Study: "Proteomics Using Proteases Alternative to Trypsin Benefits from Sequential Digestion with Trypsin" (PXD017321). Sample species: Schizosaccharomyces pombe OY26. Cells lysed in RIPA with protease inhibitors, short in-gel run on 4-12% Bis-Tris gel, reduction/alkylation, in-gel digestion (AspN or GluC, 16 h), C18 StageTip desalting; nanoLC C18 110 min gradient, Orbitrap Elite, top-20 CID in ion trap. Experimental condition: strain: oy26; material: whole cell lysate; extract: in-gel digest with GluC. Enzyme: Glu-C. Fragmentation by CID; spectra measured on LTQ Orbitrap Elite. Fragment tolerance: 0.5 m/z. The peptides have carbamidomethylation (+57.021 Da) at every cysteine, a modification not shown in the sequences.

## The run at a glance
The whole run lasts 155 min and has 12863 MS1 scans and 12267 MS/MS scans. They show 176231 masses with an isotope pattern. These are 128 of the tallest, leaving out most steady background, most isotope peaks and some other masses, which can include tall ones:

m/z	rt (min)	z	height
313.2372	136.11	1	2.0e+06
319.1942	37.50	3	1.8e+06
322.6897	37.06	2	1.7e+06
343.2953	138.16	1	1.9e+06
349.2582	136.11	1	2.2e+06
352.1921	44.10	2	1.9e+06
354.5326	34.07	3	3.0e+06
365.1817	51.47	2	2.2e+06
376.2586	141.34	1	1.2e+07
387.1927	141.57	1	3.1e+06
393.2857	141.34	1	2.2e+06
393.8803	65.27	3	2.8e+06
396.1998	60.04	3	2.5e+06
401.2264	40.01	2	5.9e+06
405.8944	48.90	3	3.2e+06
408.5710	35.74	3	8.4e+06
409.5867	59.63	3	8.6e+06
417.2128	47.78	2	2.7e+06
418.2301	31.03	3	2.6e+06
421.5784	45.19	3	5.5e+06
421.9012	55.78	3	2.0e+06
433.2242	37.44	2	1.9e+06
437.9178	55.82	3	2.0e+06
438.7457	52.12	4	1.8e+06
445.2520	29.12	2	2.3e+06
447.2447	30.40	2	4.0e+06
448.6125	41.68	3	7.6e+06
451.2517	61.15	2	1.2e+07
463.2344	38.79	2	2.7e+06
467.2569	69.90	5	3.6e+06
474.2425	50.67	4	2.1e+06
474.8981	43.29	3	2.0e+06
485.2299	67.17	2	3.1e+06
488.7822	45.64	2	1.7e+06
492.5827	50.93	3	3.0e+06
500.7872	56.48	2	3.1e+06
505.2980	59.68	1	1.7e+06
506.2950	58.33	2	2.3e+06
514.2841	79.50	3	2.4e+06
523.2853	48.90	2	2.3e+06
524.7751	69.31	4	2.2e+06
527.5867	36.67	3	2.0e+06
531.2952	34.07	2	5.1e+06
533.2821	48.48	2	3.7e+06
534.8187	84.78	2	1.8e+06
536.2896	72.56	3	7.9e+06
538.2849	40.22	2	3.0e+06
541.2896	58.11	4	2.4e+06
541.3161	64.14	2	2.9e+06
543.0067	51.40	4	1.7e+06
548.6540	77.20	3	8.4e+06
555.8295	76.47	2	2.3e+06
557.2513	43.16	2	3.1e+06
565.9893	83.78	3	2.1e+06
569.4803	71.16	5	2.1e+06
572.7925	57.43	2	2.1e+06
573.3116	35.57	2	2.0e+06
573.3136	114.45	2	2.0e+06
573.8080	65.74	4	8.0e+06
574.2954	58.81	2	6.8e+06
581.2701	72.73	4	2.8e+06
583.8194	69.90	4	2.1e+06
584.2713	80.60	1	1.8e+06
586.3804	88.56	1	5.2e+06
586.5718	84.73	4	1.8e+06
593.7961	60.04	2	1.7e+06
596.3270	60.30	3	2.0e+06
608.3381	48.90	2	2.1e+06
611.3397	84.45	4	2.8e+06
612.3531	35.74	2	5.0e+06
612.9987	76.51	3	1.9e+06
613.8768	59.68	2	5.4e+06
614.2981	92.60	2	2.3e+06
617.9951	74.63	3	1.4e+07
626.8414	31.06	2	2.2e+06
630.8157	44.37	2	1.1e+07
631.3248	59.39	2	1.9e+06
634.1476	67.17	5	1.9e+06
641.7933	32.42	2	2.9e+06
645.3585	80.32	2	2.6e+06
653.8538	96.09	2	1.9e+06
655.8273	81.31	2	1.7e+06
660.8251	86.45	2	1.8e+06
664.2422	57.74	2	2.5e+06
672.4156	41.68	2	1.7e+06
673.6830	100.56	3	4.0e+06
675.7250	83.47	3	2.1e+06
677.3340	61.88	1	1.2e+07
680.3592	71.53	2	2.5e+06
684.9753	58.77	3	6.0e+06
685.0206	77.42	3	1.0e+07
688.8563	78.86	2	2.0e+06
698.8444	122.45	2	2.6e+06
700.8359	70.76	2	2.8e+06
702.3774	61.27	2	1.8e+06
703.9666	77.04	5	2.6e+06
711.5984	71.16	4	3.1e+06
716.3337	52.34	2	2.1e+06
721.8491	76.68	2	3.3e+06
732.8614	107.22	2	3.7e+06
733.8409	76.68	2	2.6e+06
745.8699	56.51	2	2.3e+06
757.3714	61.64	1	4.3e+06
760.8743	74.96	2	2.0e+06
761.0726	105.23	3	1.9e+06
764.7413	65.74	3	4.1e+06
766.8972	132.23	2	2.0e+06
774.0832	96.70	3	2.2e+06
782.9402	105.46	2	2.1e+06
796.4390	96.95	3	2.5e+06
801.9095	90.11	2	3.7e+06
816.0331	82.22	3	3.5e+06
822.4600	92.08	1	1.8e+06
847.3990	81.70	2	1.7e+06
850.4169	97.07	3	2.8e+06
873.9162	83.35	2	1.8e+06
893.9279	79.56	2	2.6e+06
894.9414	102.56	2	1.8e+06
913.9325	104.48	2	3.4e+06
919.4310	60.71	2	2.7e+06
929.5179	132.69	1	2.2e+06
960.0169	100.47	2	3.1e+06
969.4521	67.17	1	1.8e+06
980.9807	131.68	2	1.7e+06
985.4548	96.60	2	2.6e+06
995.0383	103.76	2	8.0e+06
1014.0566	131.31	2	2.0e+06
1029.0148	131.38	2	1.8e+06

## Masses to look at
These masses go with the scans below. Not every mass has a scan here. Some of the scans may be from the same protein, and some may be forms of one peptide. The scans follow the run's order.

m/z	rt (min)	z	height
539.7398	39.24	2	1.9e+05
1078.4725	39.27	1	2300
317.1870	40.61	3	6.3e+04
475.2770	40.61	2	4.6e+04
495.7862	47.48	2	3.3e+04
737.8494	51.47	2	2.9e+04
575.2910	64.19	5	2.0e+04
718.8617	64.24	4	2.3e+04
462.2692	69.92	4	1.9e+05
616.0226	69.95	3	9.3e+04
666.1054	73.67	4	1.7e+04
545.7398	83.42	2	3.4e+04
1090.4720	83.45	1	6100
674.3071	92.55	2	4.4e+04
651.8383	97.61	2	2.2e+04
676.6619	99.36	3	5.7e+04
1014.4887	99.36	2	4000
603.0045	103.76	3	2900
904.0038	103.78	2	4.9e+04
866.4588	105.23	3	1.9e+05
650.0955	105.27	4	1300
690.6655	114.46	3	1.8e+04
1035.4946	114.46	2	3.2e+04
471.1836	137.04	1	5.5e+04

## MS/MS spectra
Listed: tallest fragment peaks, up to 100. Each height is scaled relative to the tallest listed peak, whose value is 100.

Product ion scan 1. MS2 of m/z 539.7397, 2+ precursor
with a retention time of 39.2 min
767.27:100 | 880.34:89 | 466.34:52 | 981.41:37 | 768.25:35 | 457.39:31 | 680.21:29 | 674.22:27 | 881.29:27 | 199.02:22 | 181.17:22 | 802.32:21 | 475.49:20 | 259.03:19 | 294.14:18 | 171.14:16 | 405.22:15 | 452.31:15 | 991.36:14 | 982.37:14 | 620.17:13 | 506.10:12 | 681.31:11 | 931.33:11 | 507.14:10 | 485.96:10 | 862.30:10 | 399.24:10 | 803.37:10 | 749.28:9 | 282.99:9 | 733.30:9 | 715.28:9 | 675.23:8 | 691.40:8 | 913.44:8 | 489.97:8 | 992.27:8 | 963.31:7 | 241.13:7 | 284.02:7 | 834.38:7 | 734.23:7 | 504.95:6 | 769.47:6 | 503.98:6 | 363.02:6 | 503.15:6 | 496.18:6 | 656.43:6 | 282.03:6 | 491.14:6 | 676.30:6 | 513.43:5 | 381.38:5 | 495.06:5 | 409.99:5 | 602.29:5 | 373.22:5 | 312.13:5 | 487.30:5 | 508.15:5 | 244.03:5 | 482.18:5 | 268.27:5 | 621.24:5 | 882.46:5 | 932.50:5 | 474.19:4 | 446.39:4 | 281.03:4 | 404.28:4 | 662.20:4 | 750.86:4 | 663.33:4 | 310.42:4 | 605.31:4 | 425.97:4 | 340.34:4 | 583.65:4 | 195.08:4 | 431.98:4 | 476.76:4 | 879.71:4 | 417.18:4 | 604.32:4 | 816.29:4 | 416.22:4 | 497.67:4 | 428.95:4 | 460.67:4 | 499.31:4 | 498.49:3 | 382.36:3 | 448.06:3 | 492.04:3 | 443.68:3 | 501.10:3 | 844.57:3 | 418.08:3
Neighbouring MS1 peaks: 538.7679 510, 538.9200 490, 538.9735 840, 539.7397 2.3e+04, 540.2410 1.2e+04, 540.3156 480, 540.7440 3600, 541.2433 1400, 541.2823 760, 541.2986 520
Proposed peptide: PTISCDKEE 0.99
Protein: Phenylalanine--tRNA ligase beta subunit (frs1, O42849)
Fragment matches: 171.14 a2, 181.17 b2-H2O, 199.02 b2, 259.03 y2-H2O, 294.14 b3-H2O, 312.13 b3, 399.24 b4, 405.22 y3, 466.34 b8(2+), 503.15 y4-NH3, 662.20 y5-H2O, 674.22 b6, 675.23 b6+i, 680.21 y5, 681.31 y5+i, 749.28 y6-H2O, 767.27 y6, 768.25 y6+i, 802.32 b7, 803.37 b7+i, 862.30 y7-H2O, 880.34 y7, 881.29 y7+i, 913.44 b8-H2O, 931.33 b8, 932.50 b8+i, 981.41 y8, 982.37 y8+i

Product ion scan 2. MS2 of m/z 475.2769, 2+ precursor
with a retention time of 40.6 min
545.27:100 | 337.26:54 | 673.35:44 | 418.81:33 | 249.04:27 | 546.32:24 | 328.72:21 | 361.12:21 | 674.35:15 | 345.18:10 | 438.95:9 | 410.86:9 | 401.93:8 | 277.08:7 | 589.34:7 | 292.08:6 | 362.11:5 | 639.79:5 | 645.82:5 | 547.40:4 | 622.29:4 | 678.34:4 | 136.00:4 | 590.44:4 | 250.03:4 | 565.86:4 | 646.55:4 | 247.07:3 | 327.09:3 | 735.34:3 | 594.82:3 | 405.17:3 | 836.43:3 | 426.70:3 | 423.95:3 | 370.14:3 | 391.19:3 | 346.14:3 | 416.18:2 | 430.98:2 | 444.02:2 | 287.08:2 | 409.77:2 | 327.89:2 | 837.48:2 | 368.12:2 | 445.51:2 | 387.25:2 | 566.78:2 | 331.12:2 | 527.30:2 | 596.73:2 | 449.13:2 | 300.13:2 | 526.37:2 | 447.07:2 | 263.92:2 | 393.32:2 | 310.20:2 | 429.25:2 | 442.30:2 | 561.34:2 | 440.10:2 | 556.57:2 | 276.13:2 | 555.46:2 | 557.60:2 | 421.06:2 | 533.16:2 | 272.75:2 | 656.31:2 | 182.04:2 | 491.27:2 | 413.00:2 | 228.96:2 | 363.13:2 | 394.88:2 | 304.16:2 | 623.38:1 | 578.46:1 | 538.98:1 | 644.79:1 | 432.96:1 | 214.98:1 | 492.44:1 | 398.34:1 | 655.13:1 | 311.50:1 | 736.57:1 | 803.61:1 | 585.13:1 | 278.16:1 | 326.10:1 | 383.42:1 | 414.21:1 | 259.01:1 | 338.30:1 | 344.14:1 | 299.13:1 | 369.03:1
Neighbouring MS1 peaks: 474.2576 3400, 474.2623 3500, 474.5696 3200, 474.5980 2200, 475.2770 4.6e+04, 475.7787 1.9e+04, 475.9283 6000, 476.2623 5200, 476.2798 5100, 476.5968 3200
Proposed peptide: LYKALGRE 0.90
Protein: Phenylalanine--tRNA ligase beta subunit (frs1, O42849)
Fragment matches: 136.00 imm(Y), 249.04 a2, 277.08 b2, 287.08 y2-NH3, 337.26 y6(2+), 361.12 y3, 362.11 y3+i, 387.25 b3-H2O, 405.17 b3, 418.81 y7(2+), 527.30 y5-H2O, 545.27 y5, 546.32 y5+i, 589.34 b5, 590.44 b5+i, 673.35 y6, 674.35 y6+i, 836.43 y7

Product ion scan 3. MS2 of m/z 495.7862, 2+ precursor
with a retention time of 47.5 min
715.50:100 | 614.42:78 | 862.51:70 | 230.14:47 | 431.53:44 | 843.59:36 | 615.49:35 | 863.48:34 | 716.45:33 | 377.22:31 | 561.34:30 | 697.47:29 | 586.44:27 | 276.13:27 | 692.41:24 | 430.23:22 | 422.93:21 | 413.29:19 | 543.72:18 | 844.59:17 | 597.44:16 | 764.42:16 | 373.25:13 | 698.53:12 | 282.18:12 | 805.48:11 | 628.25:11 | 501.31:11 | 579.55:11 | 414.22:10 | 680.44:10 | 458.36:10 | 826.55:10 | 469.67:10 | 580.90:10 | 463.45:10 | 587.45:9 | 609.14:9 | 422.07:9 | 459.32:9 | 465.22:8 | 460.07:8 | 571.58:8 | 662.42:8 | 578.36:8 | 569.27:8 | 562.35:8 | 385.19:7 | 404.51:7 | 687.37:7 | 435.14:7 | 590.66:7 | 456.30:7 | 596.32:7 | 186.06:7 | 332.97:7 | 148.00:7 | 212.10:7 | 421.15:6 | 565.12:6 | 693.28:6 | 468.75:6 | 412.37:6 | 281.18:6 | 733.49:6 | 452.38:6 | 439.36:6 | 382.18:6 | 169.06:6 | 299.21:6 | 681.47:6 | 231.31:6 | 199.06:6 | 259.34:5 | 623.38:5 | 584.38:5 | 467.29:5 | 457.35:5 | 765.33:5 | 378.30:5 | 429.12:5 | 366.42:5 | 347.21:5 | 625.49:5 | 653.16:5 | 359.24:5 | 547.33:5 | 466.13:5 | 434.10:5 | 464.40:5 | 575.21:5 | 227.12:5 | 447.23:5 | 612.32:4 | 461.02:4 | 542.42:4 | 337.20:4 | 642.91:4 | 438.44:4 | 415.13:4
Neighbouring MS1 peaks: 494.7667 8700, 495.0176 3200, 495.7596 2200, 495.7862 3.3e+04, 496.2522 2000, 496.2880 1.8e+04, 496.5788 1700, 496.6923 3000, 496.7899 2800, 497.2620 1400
Proposed peptide: KGLMAITKE 0.99
Protein: Hydroxymethylglutaryl-CoA synthase (hcs1, P54874)
Fragment matches: 148.00 y1, 169.06 b2-NH3, 276.13 y2, 282.18 b3-NH3, 299.21 b3, 359.24 y3-H2O, 377.22 y3, 378.30 y3+i, 412.37 b4-H2O, 413.29 b4-NH3, 430.23 b4, 501.31 b5, 561.34 y5, 562.35 y5+i, 586.44 a6, 596.32 b6-H2O, 597.44 b6-NH3, 614.42 b6, 615.49 b6+i, 692.41 y6, 693.28 y6+i, 697.47 b7-H2O, 698.53 b7-H2O+i, 715.50 b7, 716.45 b7+i, 805.48 y7, 826.55 b8-NH3, 843.59 b8, 844.59 b8+i, 862.51 y8, 863.48 y8+i

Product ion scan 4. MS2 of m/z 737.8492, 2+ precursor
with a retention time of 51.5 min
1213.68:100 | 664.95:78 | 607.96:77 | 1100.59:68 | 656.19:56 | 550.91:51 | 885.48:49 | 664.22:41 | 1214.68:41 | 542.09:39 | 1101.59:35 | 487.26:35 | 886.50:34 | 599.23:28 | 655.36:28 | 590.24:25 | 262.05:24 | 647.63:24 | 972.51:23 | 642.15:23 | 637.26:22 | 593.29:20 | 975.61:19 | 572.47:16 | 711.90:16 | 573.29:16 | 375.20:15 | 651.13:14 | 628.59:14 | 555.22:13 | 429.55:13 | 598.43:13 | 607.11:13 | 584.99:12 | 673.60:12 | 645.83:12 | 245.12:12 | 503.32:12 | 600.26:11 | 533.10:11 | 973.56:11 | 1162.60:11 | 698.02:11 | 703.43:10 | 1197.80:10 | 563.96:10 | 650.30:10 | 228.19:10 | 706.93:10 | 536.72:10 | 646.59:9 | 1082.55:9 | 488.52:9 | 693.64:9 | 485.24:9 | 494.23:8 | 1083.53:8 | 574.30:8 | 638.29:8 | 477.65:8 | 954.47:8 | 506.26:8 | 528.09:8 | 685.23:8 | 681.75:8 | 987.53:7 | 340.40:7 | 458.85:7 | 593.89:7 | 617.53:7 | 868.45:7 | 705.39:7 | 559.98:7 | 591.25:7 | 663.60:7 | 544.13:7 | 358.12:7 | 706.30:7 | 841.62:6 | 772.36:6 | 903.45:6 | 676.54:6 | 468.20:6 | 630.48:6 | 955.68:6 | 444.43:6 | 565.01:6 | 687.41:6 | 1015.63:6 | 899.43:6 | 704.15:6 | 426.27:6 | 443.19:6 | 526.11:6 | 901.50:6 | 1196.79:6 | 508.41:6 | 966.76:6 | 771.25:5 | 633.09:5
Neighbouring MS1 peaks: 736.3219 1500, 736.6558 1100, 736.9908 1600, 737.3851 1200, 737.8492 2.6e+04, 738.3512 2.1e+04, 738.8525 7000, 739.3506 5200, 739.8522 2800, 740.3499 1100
Proposed peptide: IAQGTHNYSQLNE 0.99
Protein: ENTH domain-containing protein C794.11c (SPCC794.11c, P78813)
Fragment matches: 245.12 y2-NH3, 262.05 y2, 358.12 y3-NH3, 375.20 y3, 485.24 y4-H2O, 503.32 y4, 550.91 b10(2+), 590.24 y5, 645.83 y11(2+), 705.39 b7-NH3, 868.45 b8-NH3, 885.48 b8, 886.50 b8+i, 954.47 b9-H2O, 972.51 b9, 973.56 b9+i, 987.53 y8-NH3, 1082.55 b10-H2O, 1100.59 b10, 1101.59 b10+i, 1162.60 y10, 1213.68 b11, 1214.68 b11+i

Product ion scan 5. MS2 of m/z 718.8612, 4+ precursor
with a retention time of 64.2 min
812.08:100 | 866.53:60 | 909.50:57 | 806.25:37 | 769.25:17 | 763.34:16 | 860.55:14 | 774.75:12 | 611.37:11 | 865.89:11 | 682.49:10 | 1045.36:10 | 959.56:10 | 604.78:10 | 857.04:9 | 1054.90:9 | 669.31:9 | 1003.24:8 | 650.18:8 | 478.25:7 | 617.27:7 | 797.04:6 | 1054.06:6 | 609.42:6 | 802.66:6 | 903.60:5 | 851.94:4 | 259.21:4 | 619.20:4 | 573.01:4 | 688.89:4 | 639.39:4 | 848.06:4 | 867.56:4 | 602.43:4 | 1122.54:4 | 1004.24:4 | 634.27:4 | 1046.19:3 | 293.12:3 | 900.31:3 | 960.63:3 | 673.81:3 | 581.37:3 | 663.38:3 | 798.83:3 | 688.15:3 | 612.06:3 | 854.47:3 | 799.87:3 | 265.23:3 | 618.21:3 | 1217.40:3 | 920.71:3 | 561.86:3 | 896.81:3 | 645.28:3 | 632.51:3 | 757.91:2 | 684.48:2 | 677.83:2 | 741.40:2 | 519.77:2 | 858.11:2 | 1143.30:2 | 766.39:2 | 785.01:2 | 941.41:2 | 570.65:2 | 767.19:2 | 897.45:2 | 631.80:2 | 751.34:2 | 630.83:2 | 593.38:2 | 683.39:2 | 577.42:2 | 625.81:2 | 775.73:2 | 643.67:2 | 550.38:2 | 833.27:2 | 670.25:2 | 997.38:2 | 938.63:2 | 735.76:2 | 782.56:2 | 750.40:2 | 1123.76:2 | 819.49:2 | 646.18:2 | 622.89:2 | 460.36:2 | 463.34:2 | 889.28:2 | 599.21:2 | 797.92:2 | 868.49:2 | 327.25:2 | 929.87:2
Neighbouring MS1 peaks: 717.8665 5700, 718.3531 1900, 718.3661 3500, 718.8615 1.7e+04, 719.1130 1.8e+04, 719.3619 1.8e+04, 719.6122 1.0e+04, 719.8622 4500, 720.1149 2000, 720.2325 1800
Proposed peptide: IAKKTNLVNDLDNRHCLTPTQYEE 0.99
Protein: Hydroxymethylglutaryl-CoA synthase (hcs1, P54874)
Fragment matches: 669.31 y5, 670.25 y5+i, 766.39 y6, 769.25 b20(3+) or b7, 774.75 y12(2+), 812.08 b21(3+), 866.53 b22(3+) or b15(2+), 909.50 b23(3+), 1003.24 y16(2+), 1054.06 b18(2+)

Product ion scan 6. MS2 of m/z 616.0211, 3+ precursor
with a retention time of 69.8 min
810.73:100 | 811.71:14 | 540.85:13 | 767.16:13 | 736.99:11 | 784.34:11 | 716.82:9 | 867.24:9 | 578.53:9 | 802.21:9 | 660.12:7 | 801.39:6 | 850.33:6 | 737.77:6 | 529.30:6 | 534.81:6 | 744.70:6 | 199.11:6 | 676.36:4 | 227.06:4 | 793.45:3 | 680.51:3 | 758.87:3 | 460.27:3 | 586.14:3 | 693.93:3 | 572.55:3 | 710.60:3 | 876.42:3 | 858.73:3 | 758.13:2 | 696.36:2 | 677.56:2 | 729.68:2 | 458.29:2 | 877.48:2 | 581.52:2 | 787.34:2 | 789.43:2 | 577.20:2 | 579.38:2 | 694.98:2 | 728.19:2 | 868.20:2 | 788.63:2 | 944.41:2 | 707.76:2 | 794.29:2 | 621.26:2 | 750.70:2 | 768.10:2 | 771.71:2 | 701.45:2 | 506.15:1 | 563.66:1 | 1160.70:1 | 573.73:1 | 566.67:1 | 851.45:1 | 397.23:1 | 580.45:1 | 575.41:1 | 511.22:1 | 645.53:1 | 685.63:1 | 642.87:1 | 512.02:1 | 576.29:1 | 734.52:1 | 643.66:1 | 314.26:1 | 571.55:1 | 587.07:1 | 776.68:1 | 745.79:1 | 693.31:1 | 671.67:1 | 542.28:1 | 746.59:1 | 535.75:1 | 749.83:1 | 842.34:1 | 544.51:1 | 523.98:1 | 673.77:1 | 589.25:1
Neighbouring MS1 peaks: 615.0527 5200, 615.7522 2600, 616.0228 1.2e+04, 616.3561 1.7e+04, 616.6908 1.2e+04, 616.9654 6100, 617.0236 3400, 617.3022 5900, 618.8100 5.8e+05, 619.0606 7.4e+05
Proposed peptide: LLSTLDAKKSLTDKALE 0.99
Protein: Hydroxymethylglutaryl-CoA synthase (hcs1, P54874)
Fragment matches: 199.11 a2, 227.06 b2, 460.27 y4, 540.85 y15(3+), 578.53 y16(3+), 586.14 b11(2+), 660.12 y12(2+), 676.36 y6, 693.93 b13(2+), 696.36 b7-H2O, 716.82 y13(2+), 767.16 y14(2+), 784.34 b15-H2O(2+), 793.45 b15(2+), 801.39 y15-H2O(2+), 810.73 y15(2+), 850.33 b16(2+), 867.24 y16(2+), 876.42 y8

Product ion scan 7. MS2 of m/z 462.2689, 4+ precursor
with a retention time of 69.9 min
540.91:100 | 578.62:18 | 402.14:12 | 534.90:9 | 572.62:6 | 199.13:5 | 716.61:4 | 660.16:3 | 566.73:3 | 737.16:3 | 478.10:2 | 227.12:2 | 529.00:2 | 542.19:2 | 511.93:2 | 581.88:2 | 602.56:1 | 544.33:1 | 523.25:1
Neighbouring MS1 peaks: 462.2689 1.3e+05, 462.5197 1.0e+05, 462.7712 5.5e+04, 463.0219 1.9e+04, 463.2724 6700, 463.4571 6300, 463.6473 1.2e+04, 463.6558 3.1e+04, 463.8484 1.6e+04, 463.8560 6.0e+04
The same neutral mass as scan 6, at another charge and at about the same time. Shared peaks include that scan's b2, y12(2+), y13(2+), y15(3+) and y16(3+).
Proposed peptide: LLSTLDAKKSLTDKALE 0.99
Protein: Hydroxymethylglutaryl-CoA synthase (hcs1, P54874)
Fragment matches: 199.13 a2, 227.12 b2, 402.14 y11(3+), 478.10 y13(3+), 534.90 y15-H2O(3+), 540.91 y15(3+), 566.73 y10(2+), 578.62 y16(3+), 660.16 y12(2+), 716.61 y13(2+)

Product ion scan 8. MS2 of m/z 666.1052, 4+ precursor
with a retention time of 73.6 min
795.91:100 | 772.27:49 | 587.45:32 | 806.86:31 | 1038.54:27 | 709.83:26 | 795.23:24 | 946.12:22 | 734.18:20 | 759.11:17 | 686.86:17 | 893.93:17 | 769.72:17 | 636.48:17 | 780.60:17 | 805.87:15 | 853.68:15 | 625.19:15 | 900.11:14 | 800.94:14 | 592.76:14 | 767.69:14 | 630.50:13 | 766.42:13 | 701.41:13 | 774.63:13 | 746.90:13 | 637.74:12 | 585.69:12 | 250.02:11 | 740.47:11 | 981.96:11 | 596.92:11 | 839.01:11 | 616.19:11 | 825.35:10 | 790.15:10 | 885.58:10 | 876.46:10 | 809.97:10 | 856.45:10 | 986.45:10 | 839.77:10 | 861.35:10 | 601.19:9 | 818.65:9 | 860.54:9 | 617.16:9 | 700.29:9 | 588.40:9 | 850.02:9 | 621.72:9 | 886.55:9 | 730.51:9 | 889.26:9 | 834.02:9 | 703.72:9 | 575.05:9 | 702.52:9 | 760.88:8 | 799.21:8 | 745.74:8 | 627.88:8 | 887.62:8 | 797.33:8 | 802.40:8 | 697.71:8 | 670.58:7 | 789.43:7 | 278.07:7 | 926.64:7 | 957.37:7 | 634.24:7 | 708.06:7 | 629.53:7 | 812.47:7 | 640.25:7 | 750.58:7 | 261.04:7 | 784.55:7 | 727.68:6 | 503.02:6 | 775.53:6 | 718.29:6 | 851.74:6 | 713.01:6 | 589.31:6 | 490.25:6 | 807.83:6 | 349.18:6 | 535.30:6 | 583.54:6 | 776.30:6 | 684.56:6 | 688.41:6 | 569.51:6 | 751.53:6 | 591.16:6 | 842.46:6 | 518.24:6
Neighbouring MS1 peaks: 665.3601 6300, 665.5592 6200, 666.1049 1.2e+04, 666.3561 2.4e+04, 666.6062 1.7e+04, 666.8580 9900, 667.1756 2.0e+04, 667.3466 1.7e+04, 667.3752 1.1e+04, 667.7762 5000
Proposed peptide: NYAWLRKTDDSKAVQLANPKTLE 0.99
Protein: Phenylalanine--tRNA ligase beta subunit (frs1, O42849)
Fragment matches: 278.07 b2, 349.18 b3, 490.25 y4, 518.24 b4-NH3, 535.30 b4, 575.05 b9(2+), 587.45 y5, 588.40 y5+i, 701.41 y6, 772.27 y7, 795.91 y21(3+), 885.58 y8, 889.26 b15(2+)

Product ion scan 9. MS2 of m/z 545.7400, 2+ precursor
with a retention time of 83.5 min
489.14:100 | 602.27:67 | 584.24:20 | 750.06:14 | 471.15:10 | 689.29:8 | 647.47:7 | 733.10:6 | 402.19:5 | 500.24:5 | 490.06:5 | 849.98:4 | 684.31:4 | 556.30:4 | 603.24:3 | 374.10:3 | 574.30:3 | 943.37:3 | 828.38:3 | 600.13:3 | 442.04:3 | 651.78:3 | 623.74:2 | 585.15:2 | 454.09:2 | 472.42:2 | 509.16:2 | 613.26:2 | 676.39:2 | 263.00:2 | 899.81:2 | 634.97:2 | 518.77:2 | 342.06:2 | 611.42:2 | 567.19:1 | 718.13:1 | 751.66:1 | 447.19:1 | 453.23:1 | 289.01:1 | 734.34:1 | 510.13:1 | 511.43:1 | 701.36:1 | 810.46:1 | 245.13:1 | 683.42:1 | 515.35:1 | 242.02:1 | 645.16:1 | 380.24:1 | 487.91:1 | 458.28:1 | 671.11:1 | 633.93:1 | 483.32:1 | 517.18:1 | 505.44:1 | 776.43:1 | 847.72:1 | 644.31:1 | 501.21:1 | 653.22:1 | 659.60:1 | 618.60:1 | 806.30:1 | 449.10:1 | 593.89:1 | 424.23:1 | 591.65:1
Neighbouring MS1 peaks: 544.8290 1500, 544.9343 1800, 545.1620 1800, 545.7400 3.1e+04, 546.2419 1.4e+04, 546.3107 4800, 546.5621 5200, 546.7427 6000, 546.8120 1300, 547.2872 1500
Proposed peptide: ACGLSLPEDE 0.99
Protein: Phenylalanine--tRNA ligase beta subunit (frs1, O42849)
Fragment matches: 402.19 b4, 471.15 b5-H2O or y4-H2O, 489.14 y4, 490.06 y4+i, 574.30 a6, 584.24 b6-H2O or y5-H2O, 602.27 y5, 603.24 y5+i, 689.29 y6, 828.38 b8, 943.37 b9

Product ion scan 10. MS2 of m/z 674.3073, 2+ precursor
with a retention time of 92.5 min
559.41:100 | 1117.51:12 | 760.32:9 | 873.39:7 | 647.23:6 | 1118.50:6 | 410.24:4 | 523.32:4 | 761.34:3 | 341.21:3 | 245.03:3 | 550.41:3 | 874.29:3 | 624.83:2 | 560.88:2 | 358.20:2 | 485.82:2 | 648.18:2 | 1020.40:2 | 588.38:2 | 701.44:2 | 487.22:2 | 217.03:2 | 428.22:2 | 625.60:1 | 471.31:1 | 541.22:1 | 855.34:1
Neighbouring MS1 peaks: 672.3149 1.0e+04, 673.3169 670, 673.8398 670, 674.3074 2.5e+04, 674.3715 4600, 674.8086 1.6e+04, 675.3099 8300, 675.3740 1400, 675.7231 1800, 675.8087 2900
Proposed peptide: VMPFILCSHDE 0.99
Protein: Phenylalanine--tRNA ligase beta subunit (frs1, O42849)
Fragment matches: 245.03 y2-H2O, 487.22 y4, 550.41 y9-H2O(2+), 559.41 y9(2+), 588.38 b5, 624.83 y10(2+), 647.23 y5, 648.18 y5+i, 701.44 b6, 760.32 y6, 761.34 y6+i, 855.34 y7-H2O, 873.39 y7, 874.29 y7+i, 1117.51 y9, 1118.50 y9+i

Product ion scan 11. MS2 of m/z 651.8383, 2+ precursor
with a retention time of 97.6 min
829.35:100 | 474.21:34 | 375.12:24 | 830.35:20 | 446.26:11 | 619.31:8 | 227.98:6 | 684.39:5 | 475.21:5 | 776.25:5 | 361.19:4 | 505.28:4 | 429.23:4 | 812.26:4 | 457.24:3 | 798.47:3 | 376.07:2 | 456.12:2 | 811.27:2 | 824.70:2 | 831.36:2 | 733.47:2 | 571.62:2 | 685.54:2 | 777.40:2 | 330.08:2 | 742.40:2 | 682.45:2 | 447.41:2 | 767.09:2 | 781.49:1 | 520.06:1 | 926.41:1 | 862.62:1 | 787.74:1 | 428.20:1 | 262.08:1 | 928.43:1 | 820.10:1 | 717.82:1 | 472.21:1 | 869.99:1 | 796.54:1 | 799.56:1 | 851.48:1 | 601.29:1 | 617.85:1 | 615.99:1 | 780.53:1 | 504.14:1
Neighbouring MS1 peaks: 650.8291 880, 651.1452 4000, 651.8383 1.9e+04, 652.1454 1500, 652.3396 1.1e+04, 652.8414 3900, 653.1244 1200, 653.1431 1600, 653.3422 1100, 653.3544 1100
Proposed peptide: INFVPLNQTQE 0.99
Protein: Phenylalanine--tRNA ligase beta subunit (frs1, O42849)
Fragment matches: 227.98 b2, 375.12 b3, 376.07 b3+i, 446.26 a4, 456.12 b4-H2O, 457.24 b4-NH3, 474.21 b4, 475.21 b4+i, 505.28 y4, 619.31 y5, 684.39 b6, 685.54 b6+i, 798.47 b7, 799.56 b7+i, 812.26 y7-NH3, 829.35 y7, 830.35 y7+i

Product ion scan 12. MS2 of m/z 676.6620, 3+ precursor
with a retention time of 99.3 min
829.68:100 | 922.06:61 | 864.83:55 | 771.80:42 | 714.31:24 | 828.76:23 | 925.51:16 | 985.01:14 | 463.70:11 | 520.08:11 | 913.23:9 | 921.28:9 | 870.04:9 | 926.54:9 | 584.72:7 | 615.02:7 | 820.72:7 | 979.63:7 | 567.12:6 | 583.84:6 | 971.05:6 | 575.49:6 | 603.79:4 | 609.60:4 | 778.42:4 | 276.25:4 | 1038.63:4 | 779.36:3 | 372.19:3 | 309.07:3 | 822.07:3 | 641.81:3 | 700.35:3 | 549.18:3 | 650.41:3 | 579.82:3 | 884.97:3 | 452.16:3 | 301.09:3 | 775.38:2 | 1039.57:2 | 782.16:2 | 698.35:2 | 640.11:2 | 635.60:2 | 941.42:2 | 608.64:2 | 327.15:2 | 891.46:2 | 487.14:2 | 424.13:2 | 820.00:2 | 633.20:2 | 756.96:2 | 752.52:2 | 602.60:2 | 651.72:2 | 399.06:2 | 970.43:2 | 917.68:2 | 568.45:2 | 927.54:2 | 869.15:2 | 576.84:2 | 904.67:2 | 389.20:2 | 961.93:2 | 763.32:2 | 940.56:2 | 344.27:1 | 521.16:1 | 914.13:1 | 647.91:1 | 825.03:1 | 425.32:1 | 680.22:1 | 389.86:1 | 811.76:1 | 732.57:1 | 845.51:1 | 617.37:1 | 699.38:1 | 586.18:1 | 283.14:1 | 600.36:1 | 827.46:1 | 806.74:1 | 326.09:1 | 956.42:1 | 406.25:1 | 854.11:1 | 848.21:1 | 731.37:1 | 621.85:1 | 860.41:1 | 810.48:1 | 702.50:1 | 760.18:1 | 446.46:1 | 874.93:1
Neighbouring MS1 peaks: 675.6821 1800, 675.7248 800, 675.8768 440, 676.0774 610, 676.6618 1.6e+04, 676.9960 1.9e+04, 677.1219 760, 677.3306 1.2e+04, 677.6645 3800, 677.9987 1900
Proposed peptide: ADNADDLFQIPKNFYKE 0.99
Protein: Probable protein transport protein Sec61 subunit gamma (sss1, Q09827)
Fragment matches: 276.25 y2, 301.09 b3, 372.19 b4, 463.70 y7(2+), 520.08 y8(2+), 583.84 y9(2+), 698.35 b7-NH3, 699.38 b7-NH3+i, 700.35 y5, 714.31 y11(2+), 771.80 y12(2+), 828.76 y13(2+) or y6, 864.83 y14(2+), 921.28 y15(2+), 925.51 y7, 926.54 y7+i, 1038.63 y8, 1039.57 y8+i

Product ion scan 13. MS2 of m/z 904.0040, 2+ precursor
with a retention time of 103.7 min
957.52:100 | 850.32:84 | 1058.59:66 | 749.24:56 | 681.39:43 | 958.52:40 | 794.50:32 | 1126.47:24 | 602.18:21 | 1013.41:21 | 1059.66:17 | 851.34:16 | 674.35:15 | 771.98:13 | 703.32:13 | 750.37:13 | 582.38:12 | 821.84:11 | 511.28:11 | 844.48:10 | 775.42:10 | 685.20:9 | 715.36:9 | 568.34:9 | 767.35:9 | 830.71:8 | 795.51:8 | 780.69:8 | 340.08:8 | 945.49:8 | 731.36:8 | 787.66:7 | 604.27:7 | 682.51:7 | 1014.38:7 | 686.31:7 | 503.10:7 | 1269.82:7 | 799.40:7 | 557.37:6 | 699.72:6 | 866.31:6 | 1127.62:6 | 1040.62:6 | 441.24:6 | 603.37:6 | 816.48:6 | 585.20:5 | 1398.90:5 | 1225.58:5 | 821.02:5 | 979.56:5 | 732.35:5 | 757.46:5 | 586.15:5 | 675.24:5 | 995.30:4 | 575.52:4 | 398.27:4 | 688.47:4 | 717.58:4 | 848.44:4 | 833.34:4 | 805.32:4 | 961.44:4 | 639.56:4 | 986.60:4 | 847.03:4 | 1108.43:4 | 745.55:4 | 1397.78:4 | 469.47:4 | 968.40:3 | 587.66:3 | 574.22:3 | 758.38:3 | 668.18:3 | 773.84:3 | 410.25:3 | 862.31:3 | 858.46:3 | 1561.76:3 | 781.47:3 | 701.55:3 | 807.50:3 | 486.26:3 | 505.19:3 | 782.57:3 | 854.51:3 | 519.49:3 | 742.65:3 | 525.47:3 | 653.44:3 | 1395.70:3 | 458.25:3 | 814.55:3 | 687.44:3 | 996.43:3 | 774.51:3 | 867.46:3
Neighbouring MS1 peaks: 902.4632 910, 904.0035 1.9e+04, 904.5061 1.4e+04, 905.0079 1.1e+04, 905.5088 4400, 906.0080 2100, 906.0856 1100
Proposed peptide: IGIKGLVLYTPNQYVE 0.99
Protein: Hydroxymethylglutaryl-CoA synthase (hcs1, P54874)
Fragment matches: 410.25 y3, 441.24 a5, 582.38 b6, 653.44 a7, 681.39 b7, 682.51 b7+i, 731.36 y6-H2O, 749.24 y6, 750.37 y6+i, 771.98 b14-H2O(2+), 794.50 b8, 795.51 b8+i, 830.71 b15(2+), 833.34 y7-NH3, 850.32 y7, 851.34 y7+i, 957.52 b9, 958.52 b9+i, 995.30 y8-H2O, 1013.41 y8, 1014.38 y8+i, 1040.62 b10-H2O, 1058.59 b10, 1059.66 b10+i, 1108.43 y9-H2O, 1126.47 y9, 1225.58 y10, 1269.82 b12, 1395.70 y12, 1397.78 b13

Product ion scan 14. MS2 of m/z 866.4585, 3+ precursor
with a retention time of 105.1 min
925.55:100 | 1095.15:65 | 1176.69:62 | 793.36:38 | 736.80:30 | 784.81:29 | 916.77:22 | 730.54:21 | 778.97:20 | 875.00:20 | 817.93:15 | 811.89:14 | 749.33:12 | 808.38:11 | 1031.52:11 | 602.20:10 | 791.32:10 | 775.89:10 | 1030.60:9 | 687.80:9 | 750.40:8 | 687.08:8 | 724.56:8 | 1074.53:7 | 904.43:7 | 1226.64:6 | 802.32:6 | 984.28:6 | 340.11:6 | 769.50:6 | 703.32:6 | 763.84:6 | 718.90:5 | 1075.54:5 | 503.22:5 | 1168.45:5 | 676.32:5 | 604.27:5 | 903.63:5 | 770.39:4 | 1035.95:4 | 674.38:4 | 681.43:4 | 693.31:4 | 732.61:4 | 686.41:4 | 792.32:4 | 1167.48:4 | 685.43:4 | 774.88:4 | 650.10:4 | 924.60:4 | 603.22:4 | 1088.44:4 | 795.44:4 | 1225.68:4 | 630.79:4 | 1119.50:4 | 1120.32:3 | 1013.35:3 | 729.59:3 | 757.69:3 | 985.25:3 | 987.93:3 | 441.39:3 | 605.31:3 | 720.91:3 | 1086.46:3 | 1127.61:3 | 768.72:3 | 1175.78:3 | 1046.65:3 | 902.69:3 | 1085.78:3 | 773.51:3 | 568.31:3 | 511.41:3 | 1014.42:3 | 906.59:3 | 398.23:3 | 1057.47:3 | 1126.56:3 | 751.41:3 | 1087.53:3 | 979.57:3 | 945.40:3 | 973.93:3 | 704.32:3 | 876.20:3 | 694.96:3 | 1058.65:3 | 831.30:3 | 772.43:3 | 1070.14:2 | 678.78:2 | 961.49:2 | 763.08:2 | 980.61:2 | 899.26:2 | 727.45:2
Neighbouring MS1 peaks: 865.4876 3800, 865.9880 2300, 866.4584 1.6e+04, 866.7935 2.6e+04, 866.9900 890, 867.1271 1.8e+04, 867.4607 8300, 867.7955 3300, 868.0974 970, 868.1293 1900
Compared with scan 13, the neutral mass is about 790.36 Da heavier. Shared peaks include that scan's y6, y8 and y9.
Proposed peptide: [Acetyl]-SFDRKDIGIKGLVLYTPNQYVE 0.99
Protein: Hydroxymethylglutaryl-CoA synthase (hcs1, P54874)
Fragment matches: 602.20 b10(2+), 676.32 b5, 687.08 b12(2+), 687.80 b18(3+), 736.80 b13(2+), 749.33 y6, 784.81 b20(3+) or b14-NH3(2+), 791.32 b6, 792.32 b6+i, 793.36 b14(2+), 904.43 b7, 1013.35 y8, 1030.60 b18(2+), 1074.53 b9, 1075.54 b9+i, 1126.56 y9

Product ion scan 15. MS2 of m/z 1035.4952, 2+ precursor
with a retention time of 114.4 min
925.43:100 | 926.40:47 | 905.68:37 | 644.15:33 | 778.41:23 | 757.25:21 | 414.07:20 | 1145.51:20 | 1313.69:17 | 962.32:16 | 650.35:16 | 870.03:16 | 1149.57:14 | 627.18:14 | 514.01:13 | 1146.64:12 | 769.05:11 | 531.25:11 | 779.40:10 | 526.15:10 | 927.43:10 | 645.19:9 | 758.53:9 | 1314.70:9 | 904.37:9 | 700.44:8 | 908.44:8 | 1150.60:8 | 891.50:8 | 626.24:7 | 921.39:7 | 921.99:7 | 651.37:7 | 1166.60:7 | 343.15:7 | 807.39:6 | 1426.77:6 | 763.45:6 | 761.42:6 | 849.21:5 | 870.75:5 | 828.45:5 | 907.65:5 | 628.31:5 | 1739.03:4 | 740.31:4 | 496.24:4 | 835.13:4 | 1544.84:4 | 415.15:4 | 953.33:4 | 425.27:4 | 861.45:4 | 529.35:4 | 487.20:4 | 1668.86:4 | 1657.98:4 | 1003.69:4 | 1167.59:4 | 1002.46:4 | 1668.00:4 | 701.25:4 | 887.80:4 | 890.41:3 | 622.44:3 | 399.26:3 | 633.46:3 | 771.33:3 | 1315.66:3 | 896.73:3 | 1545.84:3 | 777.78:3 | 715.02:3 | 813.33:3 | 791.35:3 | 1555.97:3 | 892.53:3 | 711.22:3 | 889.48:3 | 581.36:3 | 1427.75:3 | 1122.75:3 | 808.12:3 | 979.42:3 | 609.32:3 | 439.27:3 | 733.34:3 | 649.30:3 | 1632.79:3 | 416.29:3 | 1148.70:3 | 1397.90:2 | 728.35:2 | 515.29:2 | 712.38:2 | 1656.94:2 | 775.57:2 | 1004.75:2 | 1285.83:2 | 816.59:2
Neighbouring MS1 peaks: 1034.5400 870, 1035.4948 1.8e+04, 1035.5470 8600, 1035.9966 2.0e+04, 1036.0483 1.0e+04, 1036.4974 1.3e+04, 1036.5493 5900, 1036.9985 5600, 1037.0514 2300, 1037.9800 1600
Against scan 12, this peptide measures about 42.01 Da heavier. Recurring here: that scan's y5, y7, y12(2+) and y15(2+). Shifted by that mass: scan 12's b3 to 343.15, b4 to 414.07.
Proposed peptide: [Acetyl]-ADNADDLFQIPKNFYKE 0.99
Protein: Probable protein transport protein Sec61 subunit gamma (sss1, Q09827)
Fragment matches: 343.15 b3, 414.07 b4, 415.15 b4+i, 439.27 y3, 626.24 b6-H2O, 627.18 b6-NH3, 628.31 b6-NH3+i, 644.15 b6, 645.19 b6+i, 700.44 y5, 701.25 y5+i, 740.31 b7-NH3, 757.25 b7, 771.33 y12(2+), 828.45 y6, 904.37 b8, 908.44 y7-NH3, 921.39 y15(2+), 925.43 y7, 926.40 y7+i, 1145.51 b10, 1146.64 b10+i, 1149.57 y9-NH3, 1150.60 y9-NH3+i, 1166.60 y9, 1167.59 y9+i, 1313.69 y10, 1314.70 y10+i, 1426.77 y11, 1427.75 y11+i

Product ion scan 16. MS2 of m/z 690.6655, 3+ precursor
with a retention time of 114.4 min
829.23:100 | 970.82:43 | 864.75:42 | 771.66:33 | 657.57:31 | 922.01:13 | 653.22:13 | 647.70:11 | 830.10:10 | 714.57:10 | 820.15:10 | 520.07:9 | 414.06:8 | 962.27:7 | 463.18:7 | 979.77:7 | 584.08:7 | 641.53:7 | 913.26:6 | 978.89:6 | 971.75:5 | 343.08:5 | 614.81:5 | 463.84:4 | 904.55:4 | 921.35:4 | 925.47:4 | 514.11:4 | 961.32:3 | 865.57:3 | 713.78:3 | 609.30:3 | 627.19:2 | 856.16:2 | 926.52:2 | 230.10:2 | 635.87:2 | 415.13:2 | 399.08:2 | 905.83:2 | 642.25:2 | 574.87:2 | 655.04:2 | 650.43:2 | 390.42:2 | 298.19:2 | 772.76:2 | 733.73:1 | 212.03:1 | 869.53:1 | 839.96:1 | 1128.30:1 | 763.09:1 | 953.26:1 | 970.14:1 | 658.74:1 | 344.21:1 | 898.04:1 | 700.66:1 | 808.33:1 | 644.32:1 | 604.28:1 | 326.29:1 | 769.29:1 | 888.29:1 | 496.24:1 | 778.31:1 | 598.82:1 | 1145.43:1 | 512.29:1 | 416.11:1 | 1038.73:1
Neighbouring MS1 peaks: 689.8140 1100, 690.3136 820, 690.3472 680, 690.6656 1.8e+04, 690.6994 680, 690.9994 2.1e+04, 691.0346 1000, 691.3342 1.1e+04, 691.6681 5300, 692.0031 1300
Same neutral mass as scan 15, in a different charge state and at about the same time. Recurring here: scan 15's b3, b4, y7, y12(2+) and y15(2+).
Proposed peptide: [Acetyl]-ADNADDLFQIPKNFYKE 0.99
Protein: Probable protein transport protein Sec61 subunit gamma (sss1, Q09827)
Fragment matches: 343.08 b3, 414.06 b4, 415.13 b4+i, 463.18 y7(2+), 520.07 y8(2+), 584.08 y9(2+), 614.81 y15(3+), 627.19 b6-NH3, 653.22 y16(3+), 657.57 y10(2+), 713.78 y11(2+), 771.66 y12(2+), 820.15 y13-H2O(2+), 829.23 y13(2+), 864.75 y14(2+), 921.35 y15(2+), 925.47 y7, 926.52 y7+i, 962.27 b16(2+), 978.89 y16(2+)

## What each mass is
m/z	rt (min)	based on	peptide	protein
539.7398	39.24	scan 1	PTISCDKEE	frs1
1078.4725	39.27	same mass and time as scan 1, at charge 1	PTISCDKEE	frs1
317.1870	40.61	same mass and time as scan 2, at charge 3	LYKALGRE	frs1
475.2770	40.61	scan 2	LYKALGRE	frs1
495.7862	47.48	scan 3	KGLMAITKE	hcs1
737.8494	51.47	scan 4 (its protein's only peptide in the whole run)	IAQGTHNYSQLNE	SPCC794.11c (rests on one peptide)
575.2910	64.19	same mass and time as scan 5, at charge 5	IAKKTNLVNDLDNRHCLTPTQYEE	hcs1
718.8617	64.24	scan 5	IAKKTNLVNDLDNRHCLTPTQYEE	hcs1
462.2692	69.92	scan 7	LLSTLDAKKSLTDKALE	hcs1
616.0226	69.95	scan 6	LLSTLDAKKSLTDKALE	hcs1
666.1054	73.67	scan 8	NYAWLRKTDDSKAVQLANPKTLE	frs1
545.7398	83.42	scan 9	ACGLSLPEDE	frs1
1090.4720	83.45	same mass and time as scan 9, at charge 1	ACGLSLPEDE	frs1
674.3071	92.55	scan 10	VMPFILCSHDE	frs1
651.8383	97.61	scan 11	INFVPLNQTQE	frs1
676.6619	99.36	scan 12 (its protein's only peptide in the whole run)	ADNADDLFQIPKNFYKE	sss1 (rests on one peptide)
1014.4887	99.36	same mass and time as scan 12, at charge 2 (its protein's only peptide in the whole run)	ADNADDLFQIPKNFYKE	sss1 (rests on one peptide)
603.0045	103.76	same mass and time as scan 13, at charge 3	IGIKGLVLYTPNQYVE	hcs1
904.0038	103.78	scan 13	IGIKGLVLYTPNQYVE	hcs1
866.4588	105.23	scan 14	[Acetyl]-SFDRKDIGIKGLVLYTPNQYVE	hcs1
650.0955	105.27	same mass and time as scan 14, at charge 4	[Acetyl]-SFDRKDIGIKGLVLYTPNQYVE	hcs1
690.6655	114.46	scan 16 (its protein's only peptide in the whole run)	[Acetyl]-ADNADDLFQIPKNFYKE	sss1 (rests on one peptide)
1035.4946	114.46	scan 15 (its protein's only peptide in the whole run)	[Acetyl]-ADNADDLFQIPKNFYKE	sss1 (rests on one peptide)
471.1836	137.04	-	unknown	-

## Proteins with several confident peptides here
- Scans 1, 2, 8, 9, 10 and 11: 6 peptides of Phenylalanine--tRNA ligase beta subunit (frs1, O42849). These scans cover residues 2-18, 168-178, 305-314 and 402-435 of its 589 residues.
- Scans 3, 5, 6, 7, 13 and 14: 5 peptides of Hydroxymethylglutaryl-CoA synthase (hcs1, P54874). These scans cover residues 2-23, 284-309 and 379-402 of its 447 residues.